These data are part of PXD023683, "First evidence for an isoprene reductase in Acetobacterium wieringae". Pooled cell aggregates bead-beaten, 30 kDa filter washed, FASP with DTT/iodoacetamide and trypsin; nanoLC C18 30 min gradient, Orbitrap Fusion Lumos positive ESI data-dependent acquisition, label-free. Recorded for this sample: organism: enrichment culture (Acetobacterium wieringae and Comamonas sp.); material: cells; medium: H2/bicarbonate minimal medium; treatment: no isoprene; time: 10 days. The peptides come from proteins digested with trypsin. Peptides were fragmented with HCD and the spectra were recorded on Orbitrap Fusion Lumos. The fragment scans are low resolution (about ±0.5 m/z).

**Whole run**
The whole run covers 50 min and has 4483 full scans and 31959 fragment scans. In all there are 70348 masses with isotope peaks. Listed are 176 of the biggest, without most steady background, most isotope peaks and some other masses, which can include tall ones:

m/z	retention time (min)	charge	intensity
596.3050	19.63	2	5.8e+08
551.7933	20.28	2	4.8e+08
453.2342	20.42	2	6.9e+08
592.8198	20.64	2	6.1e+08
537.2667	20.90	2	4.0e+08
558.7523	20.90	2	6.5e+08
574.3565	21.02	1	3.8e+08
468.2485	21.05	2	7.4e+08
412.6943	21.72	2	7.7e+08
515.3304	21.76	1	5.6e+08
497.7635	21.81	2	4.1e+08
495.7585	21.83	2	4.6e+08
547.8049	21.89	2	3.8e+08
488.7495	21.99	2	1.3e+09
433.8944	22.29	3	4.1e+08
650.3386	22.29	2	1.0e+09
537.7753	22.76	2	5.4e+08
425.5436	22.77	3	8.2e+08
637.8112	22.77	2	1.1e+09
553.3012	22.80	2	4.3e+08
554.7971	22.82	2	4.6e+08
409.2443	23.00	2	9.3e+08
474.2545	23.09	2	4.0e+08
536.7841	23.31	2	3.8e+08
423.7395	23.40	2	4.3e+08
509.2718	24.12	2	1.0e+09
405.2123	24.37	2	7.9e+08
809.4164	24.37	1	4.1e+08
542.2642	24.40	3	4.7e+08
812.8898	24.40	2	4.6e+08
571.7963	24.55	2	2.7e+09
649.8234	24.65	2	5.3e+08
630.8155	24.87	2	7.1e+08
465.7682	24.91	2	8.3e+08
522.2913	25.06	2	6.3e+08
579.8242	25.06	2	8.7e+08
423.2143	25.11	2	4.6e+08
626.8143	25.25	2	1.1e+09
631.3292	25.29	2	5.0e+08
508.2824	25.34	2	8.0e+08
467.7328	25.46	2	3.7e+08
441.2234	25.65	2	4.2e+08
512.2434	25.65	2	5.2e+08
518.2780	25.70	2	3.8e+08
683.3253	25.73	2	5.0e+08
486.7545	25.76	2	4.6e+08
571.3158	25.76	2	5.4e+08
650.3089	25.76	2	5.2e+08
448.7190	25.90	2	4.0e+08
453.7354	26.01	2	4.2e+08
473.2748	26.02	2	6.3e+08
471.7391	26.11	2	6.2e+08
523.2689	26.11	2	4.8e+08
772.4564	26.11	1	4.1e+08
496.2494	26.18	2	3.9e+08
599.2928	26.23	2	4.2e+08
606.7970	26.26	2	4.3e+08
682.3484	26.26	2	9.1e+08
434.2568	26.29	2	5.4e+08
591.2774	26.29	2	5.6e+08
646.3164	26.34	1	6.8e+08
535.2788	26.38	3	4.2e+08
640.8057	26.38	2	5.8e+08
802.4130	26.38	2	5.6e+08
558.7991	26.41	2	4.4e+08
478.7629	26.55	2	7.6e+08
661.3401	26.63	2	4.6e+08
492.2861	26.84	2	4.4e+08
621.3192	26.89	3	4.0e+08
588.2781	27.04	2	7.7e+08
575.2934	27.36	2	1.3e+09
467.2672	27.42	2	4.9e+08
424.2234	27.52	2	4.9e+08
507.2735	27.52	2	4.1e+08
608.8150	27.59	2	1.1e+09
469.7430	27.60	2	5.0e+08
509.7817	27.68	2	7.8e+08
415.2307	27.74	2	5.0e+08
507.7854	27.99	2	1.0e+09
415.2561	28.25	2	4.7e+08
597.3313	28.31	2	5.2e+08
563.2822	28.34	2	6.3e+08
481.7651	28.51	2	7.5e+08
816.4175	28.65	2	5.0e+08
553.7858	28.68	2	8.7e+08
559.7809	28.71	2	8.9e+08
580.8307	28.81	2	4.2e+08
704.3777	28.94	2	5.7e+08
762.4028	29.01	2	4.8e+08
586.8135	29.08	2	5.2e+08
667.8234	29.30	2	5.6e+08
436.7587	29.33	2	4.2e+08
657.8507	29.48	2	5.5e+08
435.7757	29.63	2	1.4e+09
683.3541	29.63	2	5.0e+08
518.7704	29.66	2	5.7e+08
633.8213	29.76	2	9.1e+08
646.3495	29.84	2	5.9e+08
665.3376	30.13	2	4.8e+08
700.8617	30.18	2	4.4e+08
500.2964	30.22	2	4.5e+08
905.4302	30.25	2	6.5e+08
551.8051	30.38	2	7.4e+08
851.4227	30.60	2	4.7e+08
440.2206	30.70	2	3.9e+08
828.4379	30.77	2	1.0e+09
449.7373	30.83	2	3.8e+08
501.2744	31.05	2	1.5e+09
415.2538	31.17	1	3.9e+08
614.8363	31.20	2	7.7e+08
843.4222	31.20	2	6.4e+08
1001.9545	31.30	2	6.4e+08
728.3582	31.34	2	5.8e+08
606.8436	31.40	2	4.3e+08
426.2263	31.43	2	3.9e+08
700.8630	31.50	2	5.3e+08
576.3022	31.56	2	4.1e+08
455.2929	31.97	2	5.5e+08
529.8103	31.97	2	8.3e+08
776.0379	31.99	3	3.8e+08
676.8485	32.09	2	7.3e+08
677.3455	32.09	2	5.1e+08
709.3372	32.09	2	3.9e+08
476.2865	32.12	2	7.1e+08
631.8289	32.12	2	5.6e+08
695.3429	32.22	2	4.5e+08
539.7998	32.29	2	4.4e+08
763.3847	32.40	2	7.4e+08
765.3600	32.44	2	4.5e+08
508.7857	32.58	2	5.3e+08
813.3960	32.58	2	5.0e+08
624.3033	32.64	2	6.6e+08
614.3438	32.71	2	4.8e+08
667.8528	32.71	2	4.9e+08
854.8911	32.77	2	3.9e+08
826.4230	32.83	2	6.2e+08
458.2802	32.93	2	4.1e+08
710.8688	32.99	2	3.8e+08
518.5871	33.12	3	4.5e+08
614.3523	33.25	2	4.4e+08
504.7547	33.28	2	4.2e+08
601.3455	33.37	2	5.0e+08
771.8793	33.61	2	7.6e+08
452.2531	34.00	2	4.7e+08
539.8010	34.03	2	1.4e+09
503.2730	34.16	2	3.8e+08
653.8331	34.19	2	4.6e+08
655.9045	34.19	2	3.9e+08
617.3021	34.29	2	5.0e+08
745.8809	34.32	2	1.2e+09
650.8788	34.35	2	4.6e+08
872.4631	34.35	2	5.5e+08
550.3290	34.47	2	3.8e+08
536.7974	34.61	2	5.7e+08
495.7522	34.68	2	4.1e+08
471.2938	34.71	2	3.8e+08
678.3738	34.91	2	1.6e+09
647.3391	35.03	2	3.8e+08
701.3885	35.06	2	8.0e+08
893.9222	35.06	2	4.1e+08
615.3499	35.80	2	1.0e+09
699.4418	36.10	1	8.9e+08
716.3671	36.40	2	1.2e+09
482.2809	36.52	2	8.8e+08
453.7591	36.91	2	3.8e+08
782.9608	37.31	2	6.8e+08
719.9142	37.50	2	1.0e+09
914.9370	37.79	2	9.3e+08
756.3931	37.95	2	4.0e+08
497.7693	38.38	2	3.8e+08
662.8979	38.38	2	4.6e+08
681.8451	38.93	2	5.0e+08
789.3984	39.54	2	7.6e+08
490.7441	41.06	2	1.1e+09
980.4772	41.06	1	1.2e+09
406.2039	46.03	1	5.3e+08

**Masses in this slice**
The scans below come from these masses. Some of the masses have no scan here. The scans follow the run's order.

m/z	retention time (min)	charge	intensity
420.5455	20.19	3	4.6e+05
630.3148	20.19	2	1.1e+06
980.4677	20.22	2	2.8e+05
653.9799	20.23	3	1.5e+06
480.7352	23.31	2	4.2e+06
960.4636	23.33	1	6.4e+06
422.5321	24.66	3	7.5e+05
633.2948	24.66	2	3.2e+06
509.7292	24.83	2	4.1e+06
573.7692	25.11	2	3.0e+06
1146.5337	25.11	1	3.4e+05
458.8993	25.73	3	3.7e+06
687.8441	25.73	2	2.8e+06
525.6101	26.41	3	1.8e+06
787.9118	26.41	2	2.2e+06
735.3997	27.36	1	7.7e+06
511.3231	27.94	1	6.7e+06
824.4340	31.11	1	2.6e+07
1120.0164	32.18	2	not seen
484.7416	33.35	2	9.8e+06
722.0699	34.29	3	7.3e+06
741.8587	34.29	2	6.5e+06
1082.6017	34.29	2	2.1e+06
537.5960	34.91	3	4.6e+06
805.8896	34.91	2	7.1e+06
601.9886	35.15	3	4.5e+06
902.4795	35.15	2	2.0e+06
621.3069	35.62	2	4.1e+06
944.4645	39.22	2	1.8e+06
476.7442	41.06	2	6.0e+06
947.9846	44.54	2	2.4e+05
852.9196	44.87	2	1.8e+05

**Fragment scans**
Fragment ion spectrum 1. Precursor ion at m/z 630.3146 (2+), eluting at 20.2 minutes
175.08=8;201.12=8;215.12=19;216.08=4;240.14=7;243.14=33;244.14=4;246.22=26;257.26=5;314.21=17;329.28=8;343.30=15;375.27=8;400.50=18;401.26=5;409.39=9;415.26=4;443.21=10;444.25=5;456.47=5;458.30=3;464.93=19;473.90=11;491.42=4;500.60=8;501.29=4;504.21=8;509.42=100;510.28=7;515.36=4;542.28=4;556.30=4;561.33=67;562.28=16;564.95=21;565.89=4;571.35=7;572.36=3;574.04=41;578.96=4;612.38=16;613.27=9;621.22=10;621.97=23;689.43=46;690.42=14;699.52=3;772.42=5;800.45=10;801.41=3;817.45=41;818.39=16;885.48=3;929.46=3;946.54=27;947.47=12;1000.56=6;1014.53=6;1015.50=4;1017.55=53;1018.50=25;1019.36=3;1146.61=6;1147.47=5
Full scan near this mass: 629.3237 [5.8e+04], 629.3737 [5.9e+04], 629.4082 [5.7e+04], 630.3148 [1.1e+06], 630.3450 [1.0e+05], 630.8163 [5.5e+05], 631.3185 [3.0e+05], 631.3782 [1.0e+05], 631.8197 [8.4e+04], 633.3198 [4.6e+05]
What it could be:
1. LEAEQKGEEAR | firm
Assignments: y1+ = 175.08; a2+ = 215.12; b2+ = 243.14; y2+ = 246.22; b3+ = 314.21; y3+ = 375.27; y7++ = 409.39; a4+ = 415.26; b4+ = 443.21; y8-H2O++ = 464.93; y8++ = 473.90; y4+ = 504.21; y9++ = 509.42; y5+ = 561.33; y5+ iso1 = 562.28; y10-H2O++ = 564.95; b5+ = 571.35; b5+ iso1 = 572.36; y10++ = 574.04; prec-H2O++ = 621.22; y6+ = 689.43; y6+ iso1 = 690.42; b6+ = 699.52; y7-NH3+ = 800.45; y7-NH3+ iso1 = 801.41; y7+ = 817.45; y7+ iso1 = 818.39; b8+ = 885.48; y8-NH3+ = 929.46; y8+ = 946.54; y8+ iso1 = 947.47; y9-NH3+ = 1000.56; b9+ = 1014.53; b9+ iso1 = 1015.50; y9+ = 1017.55; y9+ iso1 = 1018.50; y10+ = 1146.61; y10+ iso1 = 1147.47

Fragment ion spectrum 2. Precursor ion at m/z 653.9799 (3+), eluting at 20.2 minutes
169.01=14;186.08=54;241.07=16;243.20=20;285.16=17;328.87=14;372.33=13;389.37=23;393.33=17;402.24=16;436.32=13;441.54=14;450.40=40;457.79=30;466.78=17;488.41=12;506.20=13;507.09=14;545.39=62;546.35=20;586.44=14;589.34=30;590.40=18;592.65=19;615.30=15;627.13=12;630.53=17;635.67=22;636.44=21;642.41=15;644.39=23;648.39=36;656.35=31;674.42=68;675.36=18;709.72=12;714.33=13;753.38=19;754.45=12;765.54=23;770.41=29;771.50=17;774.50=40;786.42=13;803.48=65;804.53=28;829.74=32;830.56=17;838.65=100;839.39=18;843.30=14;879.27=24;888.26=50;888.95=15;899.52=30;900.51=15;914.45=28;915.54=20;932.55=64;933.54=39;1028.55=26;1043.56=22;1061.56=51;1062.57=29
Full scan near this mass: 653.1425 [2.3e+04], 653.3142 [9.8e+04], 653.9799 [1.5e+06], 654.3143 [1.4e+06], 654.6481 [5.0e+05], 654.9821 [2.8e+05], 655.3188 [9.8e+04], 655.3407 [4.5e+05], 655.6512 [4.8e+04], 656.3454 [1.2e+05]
What it could be:
1. ANVKENNEEEEEGVNKK | firm
Assignments: b2+ = 186.08; b3+ = 285.16; b6++ = 328.87; y3+ = 389.37; y7++ = 402.24; b8++ = 450.40; y8++ = 466.78; y4+ = 488.41; y5+ = 545.39; y5+ iso1 = 546.35; y15+++ = 592.65; prec-H2O+++ = 648.39; b6+ = 656.35; y6+ = 674.42; y6+ iso1 = 675.36; b7-NH3+ = 753.38; b7-NH3+ iso1 = 754.45; b7+ = 770.41; b7+ iso1 = 771.50; y13++ = 774.50; b14++ or y7-NH3+ = 786.42; y7+ = 803.48; y7+ iso1 = 804.53; y14++ = 838.65; y15++ = 888.26; b8+ = 899.52; b8+ iso1 = 900.51; y8+ = 932.55; y8+ iso1 = 933.54; b9+ = 1028.55; y9-H2O+ = 1043.56; y9+ = 1061.56; y9+ iso1 = 1062.57

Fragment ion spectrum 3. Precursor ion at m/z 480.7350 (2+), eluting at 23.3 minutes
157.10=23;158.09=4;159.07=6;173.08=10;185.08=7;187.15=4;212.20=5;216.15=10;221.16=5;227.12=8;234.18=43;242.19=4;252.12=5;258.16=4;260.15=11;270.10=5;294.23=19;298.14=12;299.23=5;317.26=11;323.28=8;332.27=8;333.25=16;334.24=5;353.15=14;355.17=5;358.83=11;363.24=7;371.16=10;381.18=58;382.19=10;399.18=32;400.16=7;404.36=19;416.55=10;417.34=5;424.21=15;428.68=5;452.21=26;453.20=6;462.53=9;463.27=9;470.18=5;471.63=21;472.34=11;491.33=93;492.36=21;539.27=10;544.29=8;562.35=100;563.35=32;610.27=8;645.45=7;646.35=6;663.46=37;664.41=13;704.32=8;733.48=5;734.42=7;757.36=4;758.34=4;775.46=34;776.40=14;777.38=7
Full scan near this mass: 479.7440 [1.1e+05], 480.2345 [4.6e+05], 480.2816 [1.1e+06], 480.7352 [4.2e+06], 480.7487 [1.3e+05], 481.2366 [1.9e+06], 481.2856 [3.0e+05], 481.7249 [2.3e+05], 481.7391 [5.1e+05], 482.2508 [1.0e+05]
What it could be:
1. [Gln->pyro-Glu]-QDATASAVSK | firm
Assignments: y2-H2O+ = 216.15; b2+ = 227.12; y2+ = 234.18; a3+ = 270.10; b3+ = 298.14; y7++ = 332.27; y3+ = 333.25; a4+ = 371.16; b4-H2O+ = 381.18; b4+ = 399.18; b4+ iso1 = 400.16; y4+ = 404.36; b5-H2O+ = 452.21; b5+ = 470.18; prec-H2O++ = 471.63; y5+ = 491.33; y5+ iso1 = 492.36; b6-H2O+ = 539.27; y6-H2O+ = 544.29; y6+ = 562.35; y6+ iso1 = 563.35; b7-H2O+ = 610.27; y7-H2O+ = 645.45; y7+ = 663.46; y7+ iso1 = 664.41; y8+ = 734.42

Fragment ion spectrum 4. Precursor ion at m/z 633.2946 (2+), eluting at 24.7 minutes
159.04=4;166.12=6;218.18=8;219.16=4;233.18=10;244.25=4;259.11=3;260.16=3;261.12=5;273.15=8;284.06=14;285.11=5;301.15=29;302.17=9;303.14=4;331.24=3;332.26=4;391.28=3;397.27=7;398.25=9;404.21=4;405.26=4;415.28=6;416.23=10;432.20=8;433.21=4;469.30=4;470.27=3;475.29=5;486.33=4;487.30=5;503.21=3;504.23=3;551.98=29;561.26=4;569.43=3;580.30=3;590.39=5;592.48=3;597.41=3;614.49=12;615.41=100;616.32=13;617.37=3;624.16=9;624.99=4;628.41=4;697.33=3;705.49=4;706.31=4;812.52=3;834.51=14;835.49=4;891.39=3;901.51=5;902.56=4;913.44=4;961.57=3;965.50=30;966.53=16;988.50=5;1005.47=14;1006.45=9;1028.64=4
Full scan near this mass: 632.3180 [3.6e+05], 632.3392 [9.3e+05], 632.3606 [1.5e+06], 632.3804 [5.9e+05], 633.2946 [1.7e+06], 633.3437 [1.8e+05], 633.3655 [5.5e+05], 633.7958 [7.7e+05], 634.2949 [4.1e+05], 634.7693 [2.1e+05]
What it could be:
1. YHMETESQLK | firm
Assignments: y2+ = 260.16; a2+ = 273.15; b2+ = 301.15; a3+ = 404.21; b3+ = 432.20; y4+ = 475.29; y9++ = 551.98; b4+ = 561.26; prec-H2O++ = 624.16; y6+ = 705.49; y7+ = 834.51; y7+ iso1 = 835.49; y8+ = 965.50; y8+ iso1 = 966.53; b8-H2O+ = 988.50; b8+ = 1006.45

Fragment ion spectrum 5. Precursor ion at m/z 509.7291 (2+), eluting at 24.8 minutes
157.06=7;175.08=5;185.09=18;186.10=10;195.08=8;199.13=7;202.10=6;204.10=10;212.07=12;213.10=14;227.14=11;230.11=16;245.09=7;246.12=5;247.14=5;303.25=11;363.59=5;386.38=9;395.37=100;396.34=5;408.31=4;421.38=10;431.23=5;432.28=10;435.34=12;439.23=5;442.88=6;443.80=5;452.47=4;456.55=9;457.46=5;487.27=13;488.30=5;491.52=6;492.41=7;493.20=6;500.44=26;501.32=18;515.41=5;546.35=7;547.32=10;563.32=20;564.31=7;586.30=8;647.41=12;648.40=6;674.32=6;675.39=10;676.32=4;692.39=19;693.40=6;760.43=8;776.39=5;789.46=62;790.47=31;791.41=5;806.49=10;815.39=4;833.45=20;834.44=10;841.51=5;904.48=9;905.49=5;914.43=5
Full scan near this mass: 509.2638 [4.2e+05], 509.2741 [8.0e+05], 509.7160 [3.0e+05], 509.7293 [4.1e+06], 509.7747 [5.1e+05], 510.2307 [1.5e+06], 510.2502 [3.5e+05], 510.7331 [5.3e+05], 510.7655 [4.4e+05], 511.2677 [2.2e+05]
What it could be:
1. DNPEMEVGK | firm
Assignments: a2+ = 202.10; y2+ = 204.10; b2-H2O+ = 212.07; b2-NH3+ = 213.10; b2+ = 230.11; y3+ = 303.25; y7-H2O++ = 386.38; y7++ = 395.37; y4+ = 432.28; b4-NH3+ = 439.23; y5-NH3+ = 546.35; y5+ = 563.32; y5+ iso1 = 564.31; y6-H2O+ = 674.32; y6+ = 692.39; y6+ iso1 = 693.40; y7+ = 789.46; y7+ iso1 = 790.47; b7+ = 815.39

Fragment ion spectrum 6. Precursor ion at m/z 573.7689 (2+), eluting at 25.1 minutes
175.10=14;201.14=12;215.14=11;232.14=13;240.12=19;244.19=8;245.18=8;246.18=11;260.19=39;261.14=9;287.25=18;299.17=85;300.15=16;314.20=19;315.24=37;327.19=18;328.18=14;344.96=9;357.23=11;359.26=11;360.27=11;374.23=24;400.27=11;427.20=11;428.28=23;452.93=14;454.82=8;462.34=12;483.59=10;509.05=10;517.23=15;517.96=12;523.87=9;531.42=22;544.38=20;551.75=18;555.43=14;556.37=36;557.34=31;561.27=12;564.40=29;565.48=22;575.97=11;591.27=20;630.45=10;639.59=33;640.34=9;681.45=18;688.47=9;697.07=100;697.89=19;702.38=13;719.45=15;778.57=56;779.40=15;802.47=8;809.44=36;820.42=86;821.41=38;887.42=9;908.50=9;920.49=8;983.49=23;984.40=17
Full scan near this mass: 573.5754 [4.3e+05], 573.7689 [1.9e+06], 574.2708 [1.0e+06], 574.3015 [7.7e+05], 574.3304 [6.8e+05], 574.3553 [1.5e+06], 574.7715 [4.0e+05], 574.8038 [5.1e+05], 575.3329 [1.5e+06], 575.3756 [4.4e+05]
What it could be:
1. YYTQESDLK | good
Assignments: y2+ = 260.19; a2+ = 299.17; b2+ = 327.19; y3-H2O+ = 357.23; a3+ = 400.27; b3+ = 428.28; y4+ = 462.34; b4+ = 556.37; y5+ = 591.27; y6-NH3+ = 702.38; y6+ = 719.45; y7+ = 820.42; y7+ iso1 = 821.41; b7+ = 887.42; y8+ = 983.49; y8+ iso1 = 984.40

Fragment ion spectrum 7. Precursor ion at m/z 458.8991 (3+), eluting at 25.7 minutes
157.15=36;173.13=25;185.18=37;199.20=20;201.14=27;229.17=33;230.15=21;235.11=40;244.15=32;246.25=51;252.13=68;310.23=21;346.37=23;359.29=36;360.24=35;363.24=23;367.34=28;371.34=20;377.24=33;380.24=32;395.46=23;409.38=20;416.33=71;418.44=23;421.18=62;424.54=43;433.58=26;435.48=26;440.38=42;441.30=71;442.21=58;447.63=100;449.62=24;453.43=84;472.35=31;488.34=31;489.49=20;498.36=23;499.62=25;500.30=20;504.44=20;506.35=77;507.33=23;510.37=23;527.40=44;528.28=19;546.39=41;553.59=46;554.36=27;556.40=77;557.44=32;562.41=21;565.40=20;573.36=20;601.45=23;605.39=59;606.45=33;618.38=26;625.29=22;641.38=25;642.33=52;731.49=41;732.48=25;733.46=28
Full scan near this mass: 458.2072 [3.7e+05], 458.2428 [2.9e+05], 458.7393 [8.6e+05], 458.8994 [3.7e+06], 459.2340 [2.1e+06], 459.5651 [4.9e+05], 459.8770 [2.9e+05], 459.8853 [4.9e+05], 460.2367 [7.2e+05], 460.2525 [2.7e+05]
What it could be:
1. NHQFDKVEMVK | firm
Assignments: y2+ = 246.25; b2+ = 252.13; y3-H2O+ = 359.29; b3-NH3+ = 363.24; y6++ = 367.34; y3+ = 377.24; b3+ = 380.24; b7++ = 435.48; y8++ = 498.36; y4+ = 506.35; y4+ iso1 = 507.33; y9++ = 562.41; b9++ = 565.40; y5+ = 605.39; b5+ = 642.33; y6+ = 733.46

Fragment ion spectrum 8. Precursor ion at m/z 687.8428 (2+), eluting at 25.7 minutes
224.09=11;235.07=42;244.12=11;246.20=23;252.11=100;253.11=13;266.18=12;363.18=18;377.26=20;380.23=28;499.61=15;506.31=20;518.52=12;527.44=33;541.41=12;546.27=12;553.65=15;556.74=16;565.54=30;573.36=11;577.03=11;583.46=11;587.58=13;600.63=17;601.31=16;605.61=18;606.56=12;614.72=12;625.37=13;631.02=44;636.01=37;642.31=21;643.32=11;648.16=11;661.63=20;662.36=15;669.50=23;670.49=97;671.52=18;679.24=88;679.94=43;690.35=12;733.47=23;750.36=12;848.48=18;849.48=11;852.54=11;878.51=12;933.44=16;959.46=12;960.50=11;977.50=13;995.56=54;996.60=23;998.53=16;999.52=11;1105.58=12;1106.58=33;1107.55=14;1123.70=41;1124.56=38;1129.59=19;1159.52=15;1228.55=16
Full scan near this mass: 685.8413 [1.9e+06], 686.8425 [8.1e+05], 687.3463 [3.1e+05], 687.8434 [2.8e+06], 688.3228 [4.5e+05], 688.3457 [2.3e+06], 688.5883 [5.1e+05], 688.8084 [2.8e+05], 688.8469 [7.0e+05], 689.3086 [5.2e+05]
The same neutral mass as scan 7, in a different charge state and at about the same time. The peaks in common include scan 7's b2+, b3+, b5+, y2+, y3+, y4+ and y6+.
What it could be:
1. NHQFDKVEMVK | firm
Assignments: a2+ = 224.09; b2-NH3+ = 235.07; y2+ = 246.20; b2+ = 252.11; b3-NH3+ = 363.18; y3+ = 377.26; b3+ = 380.23; y4+ = 506.31; b4+ = 527.44; b5-NH3+ = 625.37; y10++ = 631.02; b5+ = 642.31; b5+ iso1 = 643.32; prec-H2O++ = 679.24; y6+ = 733.47; y7+ = 848.48; y7+ iso1 = 849.48; y8+ = 995.56; y8+ iso1 = 996.60; b8+ = 998.53; b8+ iso1 = 999.52; y9-H2O+ = 1105.58; y9-NH3+ = 1106.58; y9-NH3+ iso1 = 1107.55; y9+ = 1123.70; b9+ = 1129.59; b10+ = 1228.55

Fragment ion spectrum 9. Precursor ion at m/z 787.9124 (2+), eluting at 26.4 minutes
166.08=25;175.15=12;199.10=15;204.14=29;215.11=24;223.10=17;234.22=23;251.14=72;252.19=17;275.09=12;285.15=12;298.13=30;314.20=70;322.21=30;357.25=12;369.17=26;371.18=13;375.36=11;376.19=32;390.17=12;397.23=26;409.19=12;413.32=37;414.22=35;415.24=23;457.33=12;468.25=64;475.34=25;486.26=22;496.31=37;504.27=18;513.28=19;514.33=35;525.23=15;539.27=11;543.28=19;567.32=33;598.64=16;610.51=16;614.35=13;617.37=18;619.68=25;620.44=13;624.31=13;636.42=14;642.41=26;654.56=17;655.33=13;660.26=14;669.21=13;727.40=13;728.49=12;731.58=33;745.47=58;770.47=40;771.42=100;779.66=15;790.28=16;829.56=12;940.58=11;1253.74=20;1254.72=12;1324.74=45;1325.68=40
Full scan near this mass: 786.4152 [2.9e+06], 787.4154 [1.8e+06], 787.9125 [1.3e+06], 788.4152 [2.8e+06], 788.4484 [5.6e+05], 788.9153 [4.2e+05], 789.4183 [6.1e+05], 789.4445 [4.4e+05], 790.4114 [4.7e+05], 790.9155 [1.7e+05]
What it could be:
1. IHASSGTTGKPTVVGY | firm
Assignments: a2+ = 223.10; b2+ = 251.14; b3+ = 322.21; b4+ = 409.19; a5+ = 468.25; b5+ = 496.31; a6+ = 525.23; y6-H2O+ = 617.37; b7-H2O+ = 636.42; y15++ = 731.58; y7-H2O+ = 745.47; b10+ = 940.58; y13+ = 1253.74; y13+ iso1 = 1254.72; y14+ = 1324.74; y14+ iso1 = 1325.68

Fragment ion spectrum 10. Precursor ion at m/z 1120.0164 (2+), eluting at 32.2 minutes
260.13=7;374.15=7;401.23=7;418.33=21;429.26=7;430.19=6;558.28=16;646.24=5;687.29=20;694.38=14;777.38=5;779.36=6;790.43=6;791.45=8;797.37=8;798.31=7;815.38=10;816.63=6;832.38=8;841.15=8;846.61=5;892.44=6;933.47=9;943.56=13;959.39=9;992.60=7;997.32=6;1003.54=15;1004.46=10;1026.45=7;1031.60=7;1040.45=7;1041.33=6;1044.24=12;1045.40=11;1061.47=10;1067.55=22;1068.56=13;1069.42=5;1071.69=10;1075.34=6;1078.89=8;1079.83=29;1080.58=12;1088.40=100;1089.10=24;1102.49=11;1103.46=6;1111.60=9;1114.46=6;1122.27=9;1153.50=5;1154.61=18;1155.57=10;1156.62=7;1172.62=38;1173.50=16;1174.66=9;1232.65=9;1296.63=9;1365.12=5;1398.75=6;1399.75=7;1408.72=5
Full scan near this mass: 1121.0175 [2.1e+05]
What it could be:
1. PPSFEEQQTQPEM[Oxidation]FETGIK | firm
Assignments: y2+ = 260.13; y4+ = 418.33; b4+ = 429.26; b5+ = 558.28; b6+ = 687.29; y6+ = 694.38; b7-H2O+ = 797.37; b7+ = 815.38; y14-H2O++ = 832.38; b8+ = 943.56; b9-H2O+ = 1026.45; y9+ = 1067.55; y9+ iso1 = 1068.56; y18++ = 1071.69; b10-H2O+ = 1154.61; b10-H2O+ iso1 = 1155.57; b10+ = 1172.62; b10+ iso1 = 1173.50; y11+ = 1296.63; b12+ = 1398.75

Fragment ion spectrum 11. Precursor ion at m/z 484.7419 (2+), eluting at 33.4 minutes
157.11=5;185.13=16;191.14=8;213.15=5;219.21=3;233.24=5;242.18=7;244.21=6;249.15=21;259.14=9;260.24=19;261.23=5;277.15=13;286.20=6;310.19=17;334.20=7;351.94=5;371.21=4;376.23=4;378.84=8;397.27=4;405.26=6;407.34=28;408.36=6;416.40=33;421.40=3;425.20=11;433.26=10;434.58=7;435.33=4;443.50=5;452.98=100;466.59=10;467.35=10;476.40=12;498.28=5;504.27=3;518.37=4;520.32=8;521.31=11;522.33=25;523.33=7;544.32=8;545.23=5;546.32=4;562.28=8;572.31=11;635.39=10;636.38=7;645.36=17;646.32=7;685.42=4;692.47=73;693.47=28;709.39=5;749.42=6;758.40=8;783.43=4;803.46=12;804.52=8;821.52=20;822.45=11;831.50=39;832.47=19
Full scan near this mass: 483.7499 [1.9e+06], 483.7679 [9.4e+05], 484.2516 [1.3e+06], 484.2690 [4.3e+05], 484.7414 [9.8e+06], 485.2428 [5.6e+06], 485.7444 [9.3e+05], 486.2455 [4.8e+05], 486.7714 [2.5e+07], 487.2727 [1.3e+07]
What it could be:
1. M[Oxidation]EGLDFIK | firm
Assignments: y2-H2O+ = 242.18; a2+ = 249.15; b2-H2O+ = 259.14; y2+ = 260.24; b2+ = 277.15; b3+ = 334.20; y3+ = 407.34; y3+ iso1 = 408.36; y4-H2O+ = 504.27; y4+ = 522.33; y4+ iso1 = 523.33; b5-H2O+ = 544.32; b5+ = 562.28; y5+ = 635.39; y6+ = 692.47; y6+ iso1 = 693.47; b6+ = 709.39; y7-H2O+ = 803.46; y7+ = 821.52; b7+ = 822.45

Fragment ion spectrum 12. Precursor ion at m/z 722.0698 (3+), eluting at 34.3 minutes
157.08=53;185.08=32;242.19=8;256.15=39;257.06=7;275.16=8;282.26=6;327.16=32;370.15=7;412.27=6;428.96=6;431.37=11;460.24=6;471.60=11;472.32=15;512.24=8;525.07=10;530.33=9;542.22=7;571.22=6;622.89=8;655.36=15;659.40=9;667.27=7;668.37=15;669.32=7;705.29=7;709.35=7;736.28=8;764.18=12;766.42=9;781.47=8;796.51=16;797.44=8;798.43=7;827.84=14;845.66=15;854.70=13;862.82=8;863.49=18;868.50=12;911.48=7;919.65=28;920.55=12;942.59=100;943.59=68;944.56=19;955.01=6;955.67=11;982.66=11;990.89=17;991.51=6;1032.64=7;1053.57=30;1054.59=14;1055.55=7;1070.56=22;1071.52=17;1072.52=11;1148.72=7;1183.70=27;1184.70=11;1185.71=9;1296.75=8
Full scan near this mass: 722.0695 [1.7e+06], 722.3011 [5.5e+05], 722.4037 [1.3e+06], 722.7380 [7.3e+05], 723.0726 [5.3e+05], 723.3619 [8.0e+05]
What it could be:
1. AIAALAENNLLQPGEEVGVKK | firm
Assignments: a2+ = 157.08; b2+ = 185.08; b3+ = 256.15; y2+ = 275.16; b4+ = 327.16; a5+ = 412.27; y4+ = 431.37; y5+ = 530.33; y6+ = 659.40; y15++ = 827.84; y16++ = 862.82; b9+ = 868.50; y17++ = 919.65; y9+ = 942.59; y9+ iso1 = 943.59; y18++ = 955.01; y19++ = 990.89; y10-NH3+ = 1053.57; y10-NH3+ iso1 = 1054.59; y10+ = 1070.56; y10+ iso1 = 1071.52; y11+ = 1183.70; y11+ iso1 = 1184.70; y12+ = 1296.75

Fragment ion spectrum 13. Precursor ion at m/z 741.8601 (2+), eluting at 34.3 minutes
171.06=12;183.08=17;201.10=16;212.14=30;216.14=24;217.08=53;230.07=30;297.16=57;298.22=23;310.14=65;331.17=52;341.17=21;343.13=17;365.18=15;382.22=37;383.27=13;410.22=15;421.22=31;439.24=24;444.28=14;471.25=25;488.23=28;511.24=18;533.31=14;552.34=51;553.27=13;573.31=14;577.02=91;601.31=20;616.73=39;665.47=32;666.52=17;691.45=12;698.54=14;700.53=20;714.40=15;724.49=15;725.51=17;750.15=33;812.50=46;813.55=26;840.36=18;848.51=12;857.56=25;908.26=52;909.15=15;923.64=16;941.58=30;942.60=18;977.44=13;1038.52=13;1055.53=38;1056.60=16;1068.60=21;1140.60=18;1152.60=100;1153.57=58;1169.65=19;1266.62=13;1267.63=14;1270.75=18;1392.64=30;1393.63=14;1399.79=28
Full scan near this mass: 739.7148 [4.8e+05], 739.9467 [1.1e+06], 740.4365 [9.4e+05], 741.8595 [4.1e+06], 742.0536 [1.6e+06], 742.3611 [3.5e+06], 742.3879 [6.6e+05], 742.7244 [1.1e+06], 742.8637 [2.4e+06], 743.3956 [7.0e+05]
What it could be:
1. TDNPNEFIIEYK | firm
Assignments: b2+ = 217.08; y2+ = 310.14; b3+ = 331.17; b4-H2O+ = 410.22; y3-H2O+ = 421.22; y3+ = 439.24; y7++ = 471.25; y4+ = 552.34; y4+ iso1 = 553.27; y9++ = 577.02; y5+ = 665.47; y5+ iso1 = 666.52; y11++ = 691.45; y6+ = 812.50; y6+ iso1 = 813.55; y7+ = 941.58; y7+ iso1 = 942.60; y8-NH3+ = 1038.52; y8+ = 1055.53; y8+ iso1 = 1056.60; y9+ = 1152.60; y9+ iso1 = 1153.57; y10+ = 1266.62

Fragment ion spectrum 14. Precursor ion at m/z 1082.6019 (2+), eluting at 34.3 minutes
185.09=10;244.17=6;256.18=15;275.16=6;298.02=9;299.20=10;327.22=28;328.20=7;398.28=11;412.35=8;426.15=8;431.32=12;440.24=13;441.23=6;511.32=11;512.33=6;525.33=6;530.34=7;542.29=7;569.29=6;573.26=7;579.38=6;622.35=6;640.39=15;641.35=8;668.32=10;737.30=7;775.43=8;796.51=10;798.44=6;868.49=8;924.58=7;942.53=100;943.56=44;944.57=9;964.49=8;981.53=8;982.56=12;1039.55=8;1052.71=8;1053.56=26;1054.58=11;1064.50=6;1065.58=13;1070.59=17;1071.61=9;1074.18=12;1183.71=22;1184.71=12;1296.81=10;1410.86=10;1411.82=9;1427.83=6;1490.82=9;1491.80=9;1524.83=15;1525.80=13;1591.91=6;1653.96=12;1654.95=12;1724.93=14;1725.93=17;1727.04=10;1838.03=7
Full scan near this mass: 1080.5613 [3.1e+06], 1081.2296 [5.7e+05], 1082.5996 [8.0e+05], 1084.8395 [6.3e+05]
The same neutral mass as scan 12, at another charge and at about the same time. The peaks in common include scan 12's b9+, y2+, y4+, y5+, y9+, y10+, y11+ and y12+.
What it could be:
1. AIAALAENNLLQPGEEVGVKK | firm
Assignments: b2+ = 185.09; b3+ = 256.18; y2+ = 275.16; a4+ = 299.20; b4+ = 327.22; a5+ = 412.35; y4+ = 431.32; b5+ = 440.24; b6+ = 511.32; y5+ = 530.34; b7-H2O+ = 622.35; b7+ = 640.39; b8-NH3+ = 737.30; b9+ = 868.49; y9-H2O+ = 924.58; y9+ = 942.53; y9+ iso1 = 943.56; b10-NH3+ = 964.49; b10+ = 981.53; y10-H2O+ = 1052.71; y10-NH3+ = 1053.56; y10-NH3+ iso1 = 1054.58; y10+ = 1070.59; y10+ iso1 = 1071.61; y11+ = 1183.71; y11+ iso1 = 1184.71; y12+ = 1296.81; y13+ = 1410.86; y13+ iso1 = 1411.82; y14+ = 1524.83; y14+ iso1 = 1525.80; y15+ = 1653.96; y15+ iso1 = 1654.95; y16+ = 1724.93; y16+ iso1 = 1725.93; y17+ = 1838.03

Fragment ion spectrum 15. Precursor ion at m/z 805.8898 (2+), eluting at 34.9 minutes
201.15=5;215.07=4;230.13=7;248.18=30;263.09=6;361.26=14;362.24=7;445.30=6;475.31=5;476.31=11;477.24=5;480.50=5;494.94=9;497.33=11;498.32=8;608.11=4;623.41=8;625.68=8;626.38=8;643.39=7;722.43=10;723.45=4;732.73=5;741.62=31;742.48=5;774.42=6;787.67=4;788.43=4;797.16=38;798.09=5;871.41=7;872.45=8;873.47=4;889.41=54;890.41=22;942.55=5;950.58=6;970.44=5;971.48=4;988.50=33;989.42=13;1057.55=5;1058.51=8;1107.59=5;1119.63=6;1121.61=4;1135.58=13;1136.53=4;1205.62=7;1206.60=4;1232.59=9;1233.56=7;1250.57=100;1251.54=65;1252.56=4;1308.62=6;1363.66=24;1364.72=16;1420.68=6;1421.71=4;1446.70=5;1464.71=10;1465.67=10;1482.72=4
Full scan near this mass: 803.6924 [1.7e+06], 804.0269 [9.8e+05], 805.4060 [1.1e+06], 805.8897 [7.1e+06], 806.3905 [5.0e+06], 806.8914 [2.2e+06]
What it could be:
1. EVREEMDVFDLTK | firm
Assignments: a2+ = 201.15; y2-H2O+ = 230.13; y2+ = 248.18; y3+ = 361.26; y4+ = 476.31; b8++ = 494.94; b4-NH3+ = 497.33; y5+ = 623.41; b5-NH3+ = 626.38; b5+ = 643.39; y6+ = 722.43; y6+ iso1 = 723.45; y12++ = 741.62; b6+ = 774.42; prec-H2O++ = 797.16; b7-H2O+ = 871.41; b7-NH3+ = 872.45; b7-NH3+ iso1 = 873.47; b7+ = 889.41; b7+ iso1 = 890.41; y8-H2O+ = 950.58; b8-H2O+ = 970.44; b8+ = 988.50; b8+ iso1 = 989.42; a9+ = 1107.59; b9+ = 1135.58; b9+ iso1 = 1136.53; b10-H2O+ = 1232.59; b10+ = 1250.57; b10+ iso1 = 1251.54; b11+ = 1363.66; b12-H2O+ = 1446.70; b12+ = 1464.71; b12+ iso1 = 1465.67

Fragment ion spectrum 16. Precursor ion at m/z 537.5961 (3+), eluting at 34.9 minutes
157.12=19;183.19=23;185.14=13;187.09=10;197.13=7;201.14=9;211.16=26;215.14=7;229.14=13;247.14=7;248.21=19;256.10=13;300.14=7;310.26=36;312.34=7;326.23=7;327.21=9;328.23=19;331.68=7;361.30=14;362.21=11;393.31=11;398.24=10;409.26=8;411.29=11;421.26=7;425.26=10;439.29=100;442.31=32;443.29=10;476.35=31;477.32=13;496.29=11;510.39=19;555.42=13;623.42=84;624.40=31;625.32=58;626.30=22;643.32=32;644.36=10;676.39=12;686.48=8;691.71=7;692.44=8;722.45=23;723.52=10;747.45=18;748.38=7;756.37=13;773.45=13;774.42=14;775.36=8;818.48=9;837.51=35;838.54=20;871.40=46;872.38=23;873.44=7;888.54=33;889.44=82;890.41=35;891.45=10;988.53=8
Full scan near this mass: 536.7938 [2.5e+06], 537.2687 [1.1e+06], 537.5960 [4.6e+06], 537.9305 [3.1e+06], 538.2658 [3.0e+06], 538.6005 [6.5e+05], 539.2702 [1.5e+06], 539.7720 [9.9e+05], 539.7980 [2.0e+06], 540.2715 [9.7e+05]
Same neutral mass as scan 15, in a different charge state and at about the same time. Recurring here: that scan's b6+, b7+, b8+, y2+, y3+, y4+, y5+ and y6+.
What it could be:
1. EVREEMDVFDLTK | firm
Assignments: a2+ = 201.14; b2-H2O+ = 211.16; b2+ = 229.14; y2+ = 248.21; y5++ = 312.34; y3+ = 361.30; y4+ = 476.35; y4+ iso1 = 477.32; b4-H2O+ = 496.29; y5+ = 623.42; y5+ iso1 = 624.40; b5-H2O+ = 625.32; b5+ = 643.32; b5+ iso1 = 644.36; y6+ = 722.45; y6+ iso1 = 723.52; b6-H2O+ = 756.37; b6+ = 774.42; b6+ iso1 = 775.36; y7+ = 837.51; y7+ iso1 = 838.54; b7-H2O+ = 871.40; b7-H2O+ iso1 = 872.38; b7+ = 889.44; b7+ iso1 = 890.41; b8+ = 988.53

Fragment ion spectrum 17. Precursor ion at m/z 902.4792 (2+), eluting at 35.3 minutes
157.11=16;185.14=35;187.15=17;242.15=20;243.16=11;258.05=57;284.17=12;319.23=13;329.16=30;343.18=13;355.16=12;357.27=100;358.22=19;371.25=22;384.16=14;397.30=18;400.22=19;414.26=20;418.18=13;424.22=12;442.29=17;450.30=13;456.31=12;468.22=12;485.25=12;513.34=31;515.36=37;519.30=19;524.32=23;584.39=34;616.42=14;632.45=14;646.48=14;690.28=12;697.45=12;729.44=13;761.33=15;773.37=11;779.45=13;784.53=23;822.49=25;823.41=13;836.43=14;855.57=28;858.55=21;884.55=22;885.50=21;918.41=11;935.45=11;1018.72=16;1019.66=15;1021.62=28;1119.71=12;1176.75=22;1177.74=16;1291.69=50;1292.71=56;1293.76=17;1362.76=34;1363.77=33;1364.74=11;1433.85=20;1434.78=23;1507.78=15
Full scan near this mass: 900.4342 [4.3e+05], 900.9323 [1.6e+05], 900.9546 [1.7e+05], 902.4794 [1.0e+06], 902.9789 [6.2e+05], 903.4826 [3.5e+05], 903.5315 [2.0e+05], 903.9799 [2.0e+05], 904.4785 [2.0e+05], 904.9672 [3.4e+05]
What it could be:
1. LAGEAAN[Deamidated]GTYASLAGVPLK | good
Assignments: a2+ = 157.11; b2+ = 185.14; b3+ = 242.15; a4+ = 343.18; y3+ = 357.27; y3+ iso1 = 358.22; b4+ = 371.25; a5+ = 414.26; b5-H2O+ = 424.22; b5+ = 442.29; y4+ = 456.31; a6+ = 485.25; y5+ or b6+ = 513.34; y6+ = 584.39; y13++ = 646.48; y7+ = 697.45; y8+ = 784.53; y9+ = 855.57; y10+ = 1018.72; y11+ = 1119.71; y12+ = 1176.75; y12+ iso1 = 1177.74; y13+ = 1291.69; y14+ = 1362.76; y14+ iso1 = 1363.77; y15+ = 1433.85

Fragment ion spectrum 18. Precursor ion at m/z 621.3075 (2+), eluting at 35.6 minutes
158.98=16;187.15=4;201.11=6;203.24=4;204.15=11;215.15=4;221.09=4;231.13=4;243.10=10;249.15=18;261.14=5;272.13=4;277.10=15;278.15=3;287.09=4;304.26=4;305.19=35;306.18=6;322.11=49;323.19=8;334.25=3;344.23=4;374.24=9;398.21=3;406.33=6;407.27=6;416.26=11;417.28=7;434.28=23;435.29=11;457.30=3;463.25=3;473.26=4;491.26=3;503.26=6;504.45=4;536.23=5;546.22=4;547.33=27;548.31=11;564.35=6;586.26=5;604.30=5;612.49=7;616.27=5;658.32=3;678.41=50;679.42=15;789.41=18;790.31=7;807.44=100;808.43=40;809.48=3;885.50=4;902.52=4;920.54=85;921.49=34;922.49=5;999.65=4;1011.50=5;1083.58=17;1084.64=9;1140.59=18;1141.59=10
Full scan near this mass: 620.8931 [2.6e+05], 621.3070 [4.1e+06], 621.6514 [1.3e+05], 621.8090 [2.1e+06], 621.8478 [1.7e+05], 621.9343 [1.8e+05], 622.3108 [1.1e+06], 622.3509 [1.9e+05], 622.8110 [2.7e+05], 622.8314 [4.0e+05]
What it could be:
1. TGYLEMLETGK | firm
Assignments: b2+ = 158.98; y2-NH3+ = 187.15; y2+ = 204.15; b3-H2O+ = 304.26; y3+ = 305.19; b3+ = 322.11; y4-H2O+ = 416.26; y4+ = 434.28; b4+ = 435.29; b5-H2O+ = 546.22; y5+ = 547.33; y5+ iso1 = 548.31; b5+ = 564.35; prec-H2O++ = 612.49; y6+ = 678.41; y6+ iso1 = 679.42; y7-H2O+ = 789.41; y7+ = 807.44; y8-H2O+ = 902.52; y8+ = 920.54; y8+ iso1 = 921.49; y9+ = 1083.58; y9+ iso1 = 1084.64; y10+ = 1140.59; y10+ iso1 = 1141.59

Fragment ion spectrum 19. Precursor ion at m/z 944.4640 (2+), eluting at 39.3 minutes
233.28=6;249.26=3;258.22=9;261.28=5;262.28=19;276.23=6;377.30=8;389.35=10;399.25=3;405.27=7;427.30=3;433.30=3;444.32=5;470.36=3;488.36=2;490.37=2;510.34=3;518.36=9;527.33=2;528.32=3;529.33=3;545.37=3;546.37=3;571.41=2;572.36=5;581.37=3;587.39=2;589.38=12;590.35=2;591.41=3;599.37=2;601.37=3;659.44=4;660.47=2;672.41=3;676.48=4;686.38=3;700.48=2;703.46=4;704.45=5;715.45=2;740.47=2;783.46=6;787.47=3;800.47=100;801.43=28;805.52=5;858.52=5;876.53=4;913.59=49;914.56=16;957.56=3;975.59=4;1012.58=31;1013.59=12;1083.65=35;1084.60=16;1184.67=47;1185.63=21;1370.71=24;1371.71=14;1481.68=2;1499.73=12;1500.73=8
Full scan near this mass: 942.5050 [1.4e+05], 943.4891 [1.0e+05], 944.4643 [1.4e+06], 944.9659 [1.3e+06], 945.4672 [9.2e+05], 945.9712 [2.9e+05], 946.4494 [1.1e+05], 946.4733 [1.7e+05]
What it could be:
1. LFQEWTAVIPNPDDSR | firm
Assignments: a2+ = 233.28; b2+ = 261.28; y2+ = 262.28; y3+ = 377.30; b3+ = 389.35; a4+ = 490.37; b4+ = 518.36; y5-H2O+ = 571.41; y5-NH3+ = 572.36; y5+ = 589.38; y5+ iso1 = 590.35; a5+ = 676.48; y6+ = 703.46; b5+ = 704.45; y7-NH3+ = 783.46; b6-H2O+ = 787.47; y7+ = 800.47; y7+ iso1 = 801.43; b6+ = 805.52; b7-H2O+ = 858.52; b7+ = 876.53; y8+ = 913.59; y8+ iso1 = 914.56; b8-H2O+ = 957.56; b8+ = 975.59; y9+ = 1012.58; y9+ iso1 = 1013.59; y10+ = 1083.65; y10+ iso1 = 1084.60; y11+ = 1184.67; y12+ = 1370.71; y12+ iso1 = 1371.71; y13+ = 1499.73; y13+ iso1 = 1500.73

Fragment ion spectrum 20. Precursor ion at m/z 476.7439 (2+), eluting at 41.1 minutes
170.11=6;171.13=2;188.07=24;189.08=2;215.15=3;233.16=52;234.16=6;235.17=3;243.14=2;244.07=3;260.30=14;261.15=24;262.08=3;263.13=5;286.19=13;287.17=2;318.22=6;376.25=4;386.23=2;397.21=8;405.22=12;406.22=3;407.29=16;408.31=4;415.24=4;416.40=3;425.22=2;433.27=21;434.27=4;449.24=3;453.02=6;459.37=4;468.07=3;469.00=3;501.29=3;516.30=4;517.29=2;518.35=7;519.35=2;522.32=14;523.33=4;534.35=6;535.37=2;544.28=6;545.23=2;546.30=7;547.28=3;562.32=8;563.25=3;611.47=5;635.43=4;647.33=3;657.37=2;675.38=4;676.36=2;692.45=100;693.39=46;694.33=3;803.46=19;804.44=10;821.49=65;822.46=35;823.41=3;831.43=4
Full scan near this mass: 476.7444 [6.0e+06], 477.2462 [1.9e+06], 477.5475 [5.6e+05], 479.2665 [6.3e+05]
Against scan 11, the neutral mass is about 16.00 Da lighter. The peaks in common include scan 11's y2+, y3+, y4+, y5+, y6+ and y7+. Moved by the same mass: that scan's b2+ to 261.15, b5+ to 546.30.
What it could be:
1. MEGLDFIK | firm
Assignments: a2+ = 233.16; y2+ = 260.30; b2+ = 261.15; y3+ = 407.29; y3+ iso1 = 408.31; y4+ = 522.32; y4+ iso1 = 523.33; b5+ = 546.30; b5+ iso1 = 547.28; y5+ = 635.43; y6+ = 692.45; y7-H2O+ = 803.46; y7+ = 821.49; y7+ iso1 = 822.46

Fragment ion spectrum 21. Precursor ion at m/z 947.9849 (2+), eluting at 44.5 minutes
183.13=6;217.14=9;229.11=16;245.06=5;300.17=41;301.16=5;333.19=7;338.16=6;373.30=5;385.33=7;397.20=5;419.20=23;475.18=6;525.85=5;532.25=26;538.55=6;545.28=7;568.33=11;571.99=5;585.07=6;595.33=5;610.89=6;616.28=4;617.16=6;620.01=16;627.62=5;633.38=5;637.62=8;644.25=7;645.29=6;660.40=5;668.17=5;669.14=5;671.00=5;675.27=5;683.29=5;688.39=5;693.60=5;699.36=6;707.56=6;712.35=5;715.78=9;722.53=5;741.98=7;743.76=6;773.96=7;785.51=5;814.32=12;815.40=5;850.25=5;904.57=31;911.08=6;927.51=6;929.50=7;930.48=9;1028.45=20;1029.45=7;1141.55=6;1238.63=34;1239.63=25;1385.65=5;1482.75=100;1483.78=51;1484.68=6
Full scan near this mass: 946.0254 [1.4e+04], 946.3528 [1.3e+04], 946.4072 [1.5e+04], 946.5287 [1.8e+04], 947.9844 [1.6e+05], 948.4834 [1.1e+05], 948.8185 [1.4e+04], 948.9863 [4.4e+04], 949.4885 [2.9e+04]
What it could be:
1. LDAIPFPITLMDTEYR | firm
Assignments: b2+ = 229.11; b3+ = 300.17; y2+ = 338.16; a4+ = 385.33; y4+ = 568.33; y10++ = 620.01; y5+ = 683.29; y12++ = 741.98; y6+ = 814.32; y6+ iso1 = 815.40; y7+ = 927.51; y8+ = 1028.45; y8+ iso1 = 1029.45; y9+ = 1141.55; y10+ = 1238.63; y10+ iso1 = 1239.63; y11+ = 1385.65; y12+ = 1482.75; y12+ iso1 = 1483.78

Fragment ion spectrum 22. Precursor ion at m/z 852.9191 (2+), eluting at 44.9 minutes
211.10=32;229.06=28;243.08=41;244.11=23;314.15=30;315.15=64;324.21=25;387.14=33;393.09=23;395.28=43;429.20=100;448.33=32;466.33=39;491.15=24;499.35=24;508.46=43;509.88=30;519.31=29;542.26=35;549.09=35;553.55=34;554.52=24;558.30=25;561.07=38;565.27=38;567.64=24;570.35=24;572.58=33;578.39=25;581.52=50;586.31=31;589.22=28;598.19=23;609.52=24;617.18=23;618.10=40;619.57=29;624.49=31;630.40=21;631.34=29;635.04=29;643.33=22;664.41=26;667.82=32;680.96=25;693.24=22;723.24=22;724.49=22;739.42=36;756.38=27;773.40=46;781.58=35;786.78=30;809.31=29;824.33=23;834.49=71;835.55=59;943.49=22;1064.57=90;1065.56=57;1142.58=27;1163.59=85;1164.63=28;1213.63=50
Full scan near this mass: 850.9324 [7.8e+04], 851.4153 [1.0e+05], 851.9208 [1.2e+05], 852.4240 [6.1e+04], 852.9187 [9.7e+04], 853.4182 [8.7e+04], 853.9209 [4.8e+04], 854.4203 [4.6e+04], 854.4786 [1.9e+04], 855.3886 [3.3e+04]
What it could be:
1. [Carbamyl]-AAGADIVGMDELAAMVK | tentative
Assignments: b3+ = 243.08; b4+ = 314.15; b5+ = 429.20; y4+ = 448.33; y5+ = 519.31; b6+ = 542.26; y10+ = 1064.57; y10+ iso1 = 1065.56; y11+ = 1163.59; y11+ iso1 = 1164.63

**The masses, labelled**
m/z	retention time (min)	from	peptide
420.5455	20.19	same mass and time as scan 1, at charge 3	LEAEQKGEEAR
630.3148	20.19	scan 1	LEAEQKGEEAR
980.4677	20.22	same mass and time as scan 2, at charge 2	ANVKENNEEEEEGVNKK
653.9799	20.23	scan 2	ANVKENNEEEEEGVNKK
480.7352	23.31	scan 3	[Gln->pyro-Glu]-QDATASAVSK
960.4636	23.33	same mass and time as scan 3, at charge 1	[Gln->pyro-Glu]-QDATASAVSK
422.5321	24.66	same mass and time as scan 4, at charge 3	YHMETESQLK
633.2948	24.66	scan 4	YHMETESQLK
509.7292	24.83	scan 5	DNPEMEVGK
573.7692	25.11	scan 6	YYTQESDLK
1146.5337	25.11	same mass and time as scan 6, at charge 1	YYTQESDLK
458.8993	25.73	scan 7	NHQFDKVEMVK
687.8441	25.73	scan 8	NHQFDKVEMVK
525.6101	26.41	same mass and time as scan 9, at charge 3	IHASSGTTGKPTVVGY
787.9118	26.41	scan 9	IHASSGTTGKPTVVGY
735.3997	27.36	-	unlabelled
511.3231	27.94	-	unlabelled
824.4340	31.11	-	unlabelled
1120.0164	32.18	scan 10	PPSFEEQQTQPEM[Oxidation]FETGIK
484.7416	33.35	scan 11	M[Oxidation]EGLDFIK
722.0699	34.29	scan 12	AIAALAENNLLQPGEEVGVKK
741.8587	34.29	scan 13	TDNPNEFIIEYK
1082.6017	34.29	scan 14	AIAALAENNLLQPGEEVGVKK
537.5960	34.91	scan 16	EVREEMDVFDLTK
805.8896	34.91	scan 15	EVREEMDVFDLTK
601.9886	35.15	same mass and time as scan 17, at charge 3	LAGEAAN[Deamidated]GTYASLAGVPLK
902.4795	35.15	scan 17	LAGEAAN[Deamidated]GTYASLAGVPLK
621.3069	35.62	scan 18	TGYLEMLETGK
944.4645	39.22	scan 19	LFQEWTAVIPNPDDSR
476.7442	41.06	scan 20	MEGLDFIK
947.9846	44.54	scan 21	LDAIPFPITLMDTEYR
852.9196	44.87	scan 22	[Carbamyl]-AAGADIVGMDELAAMVK (only a guess)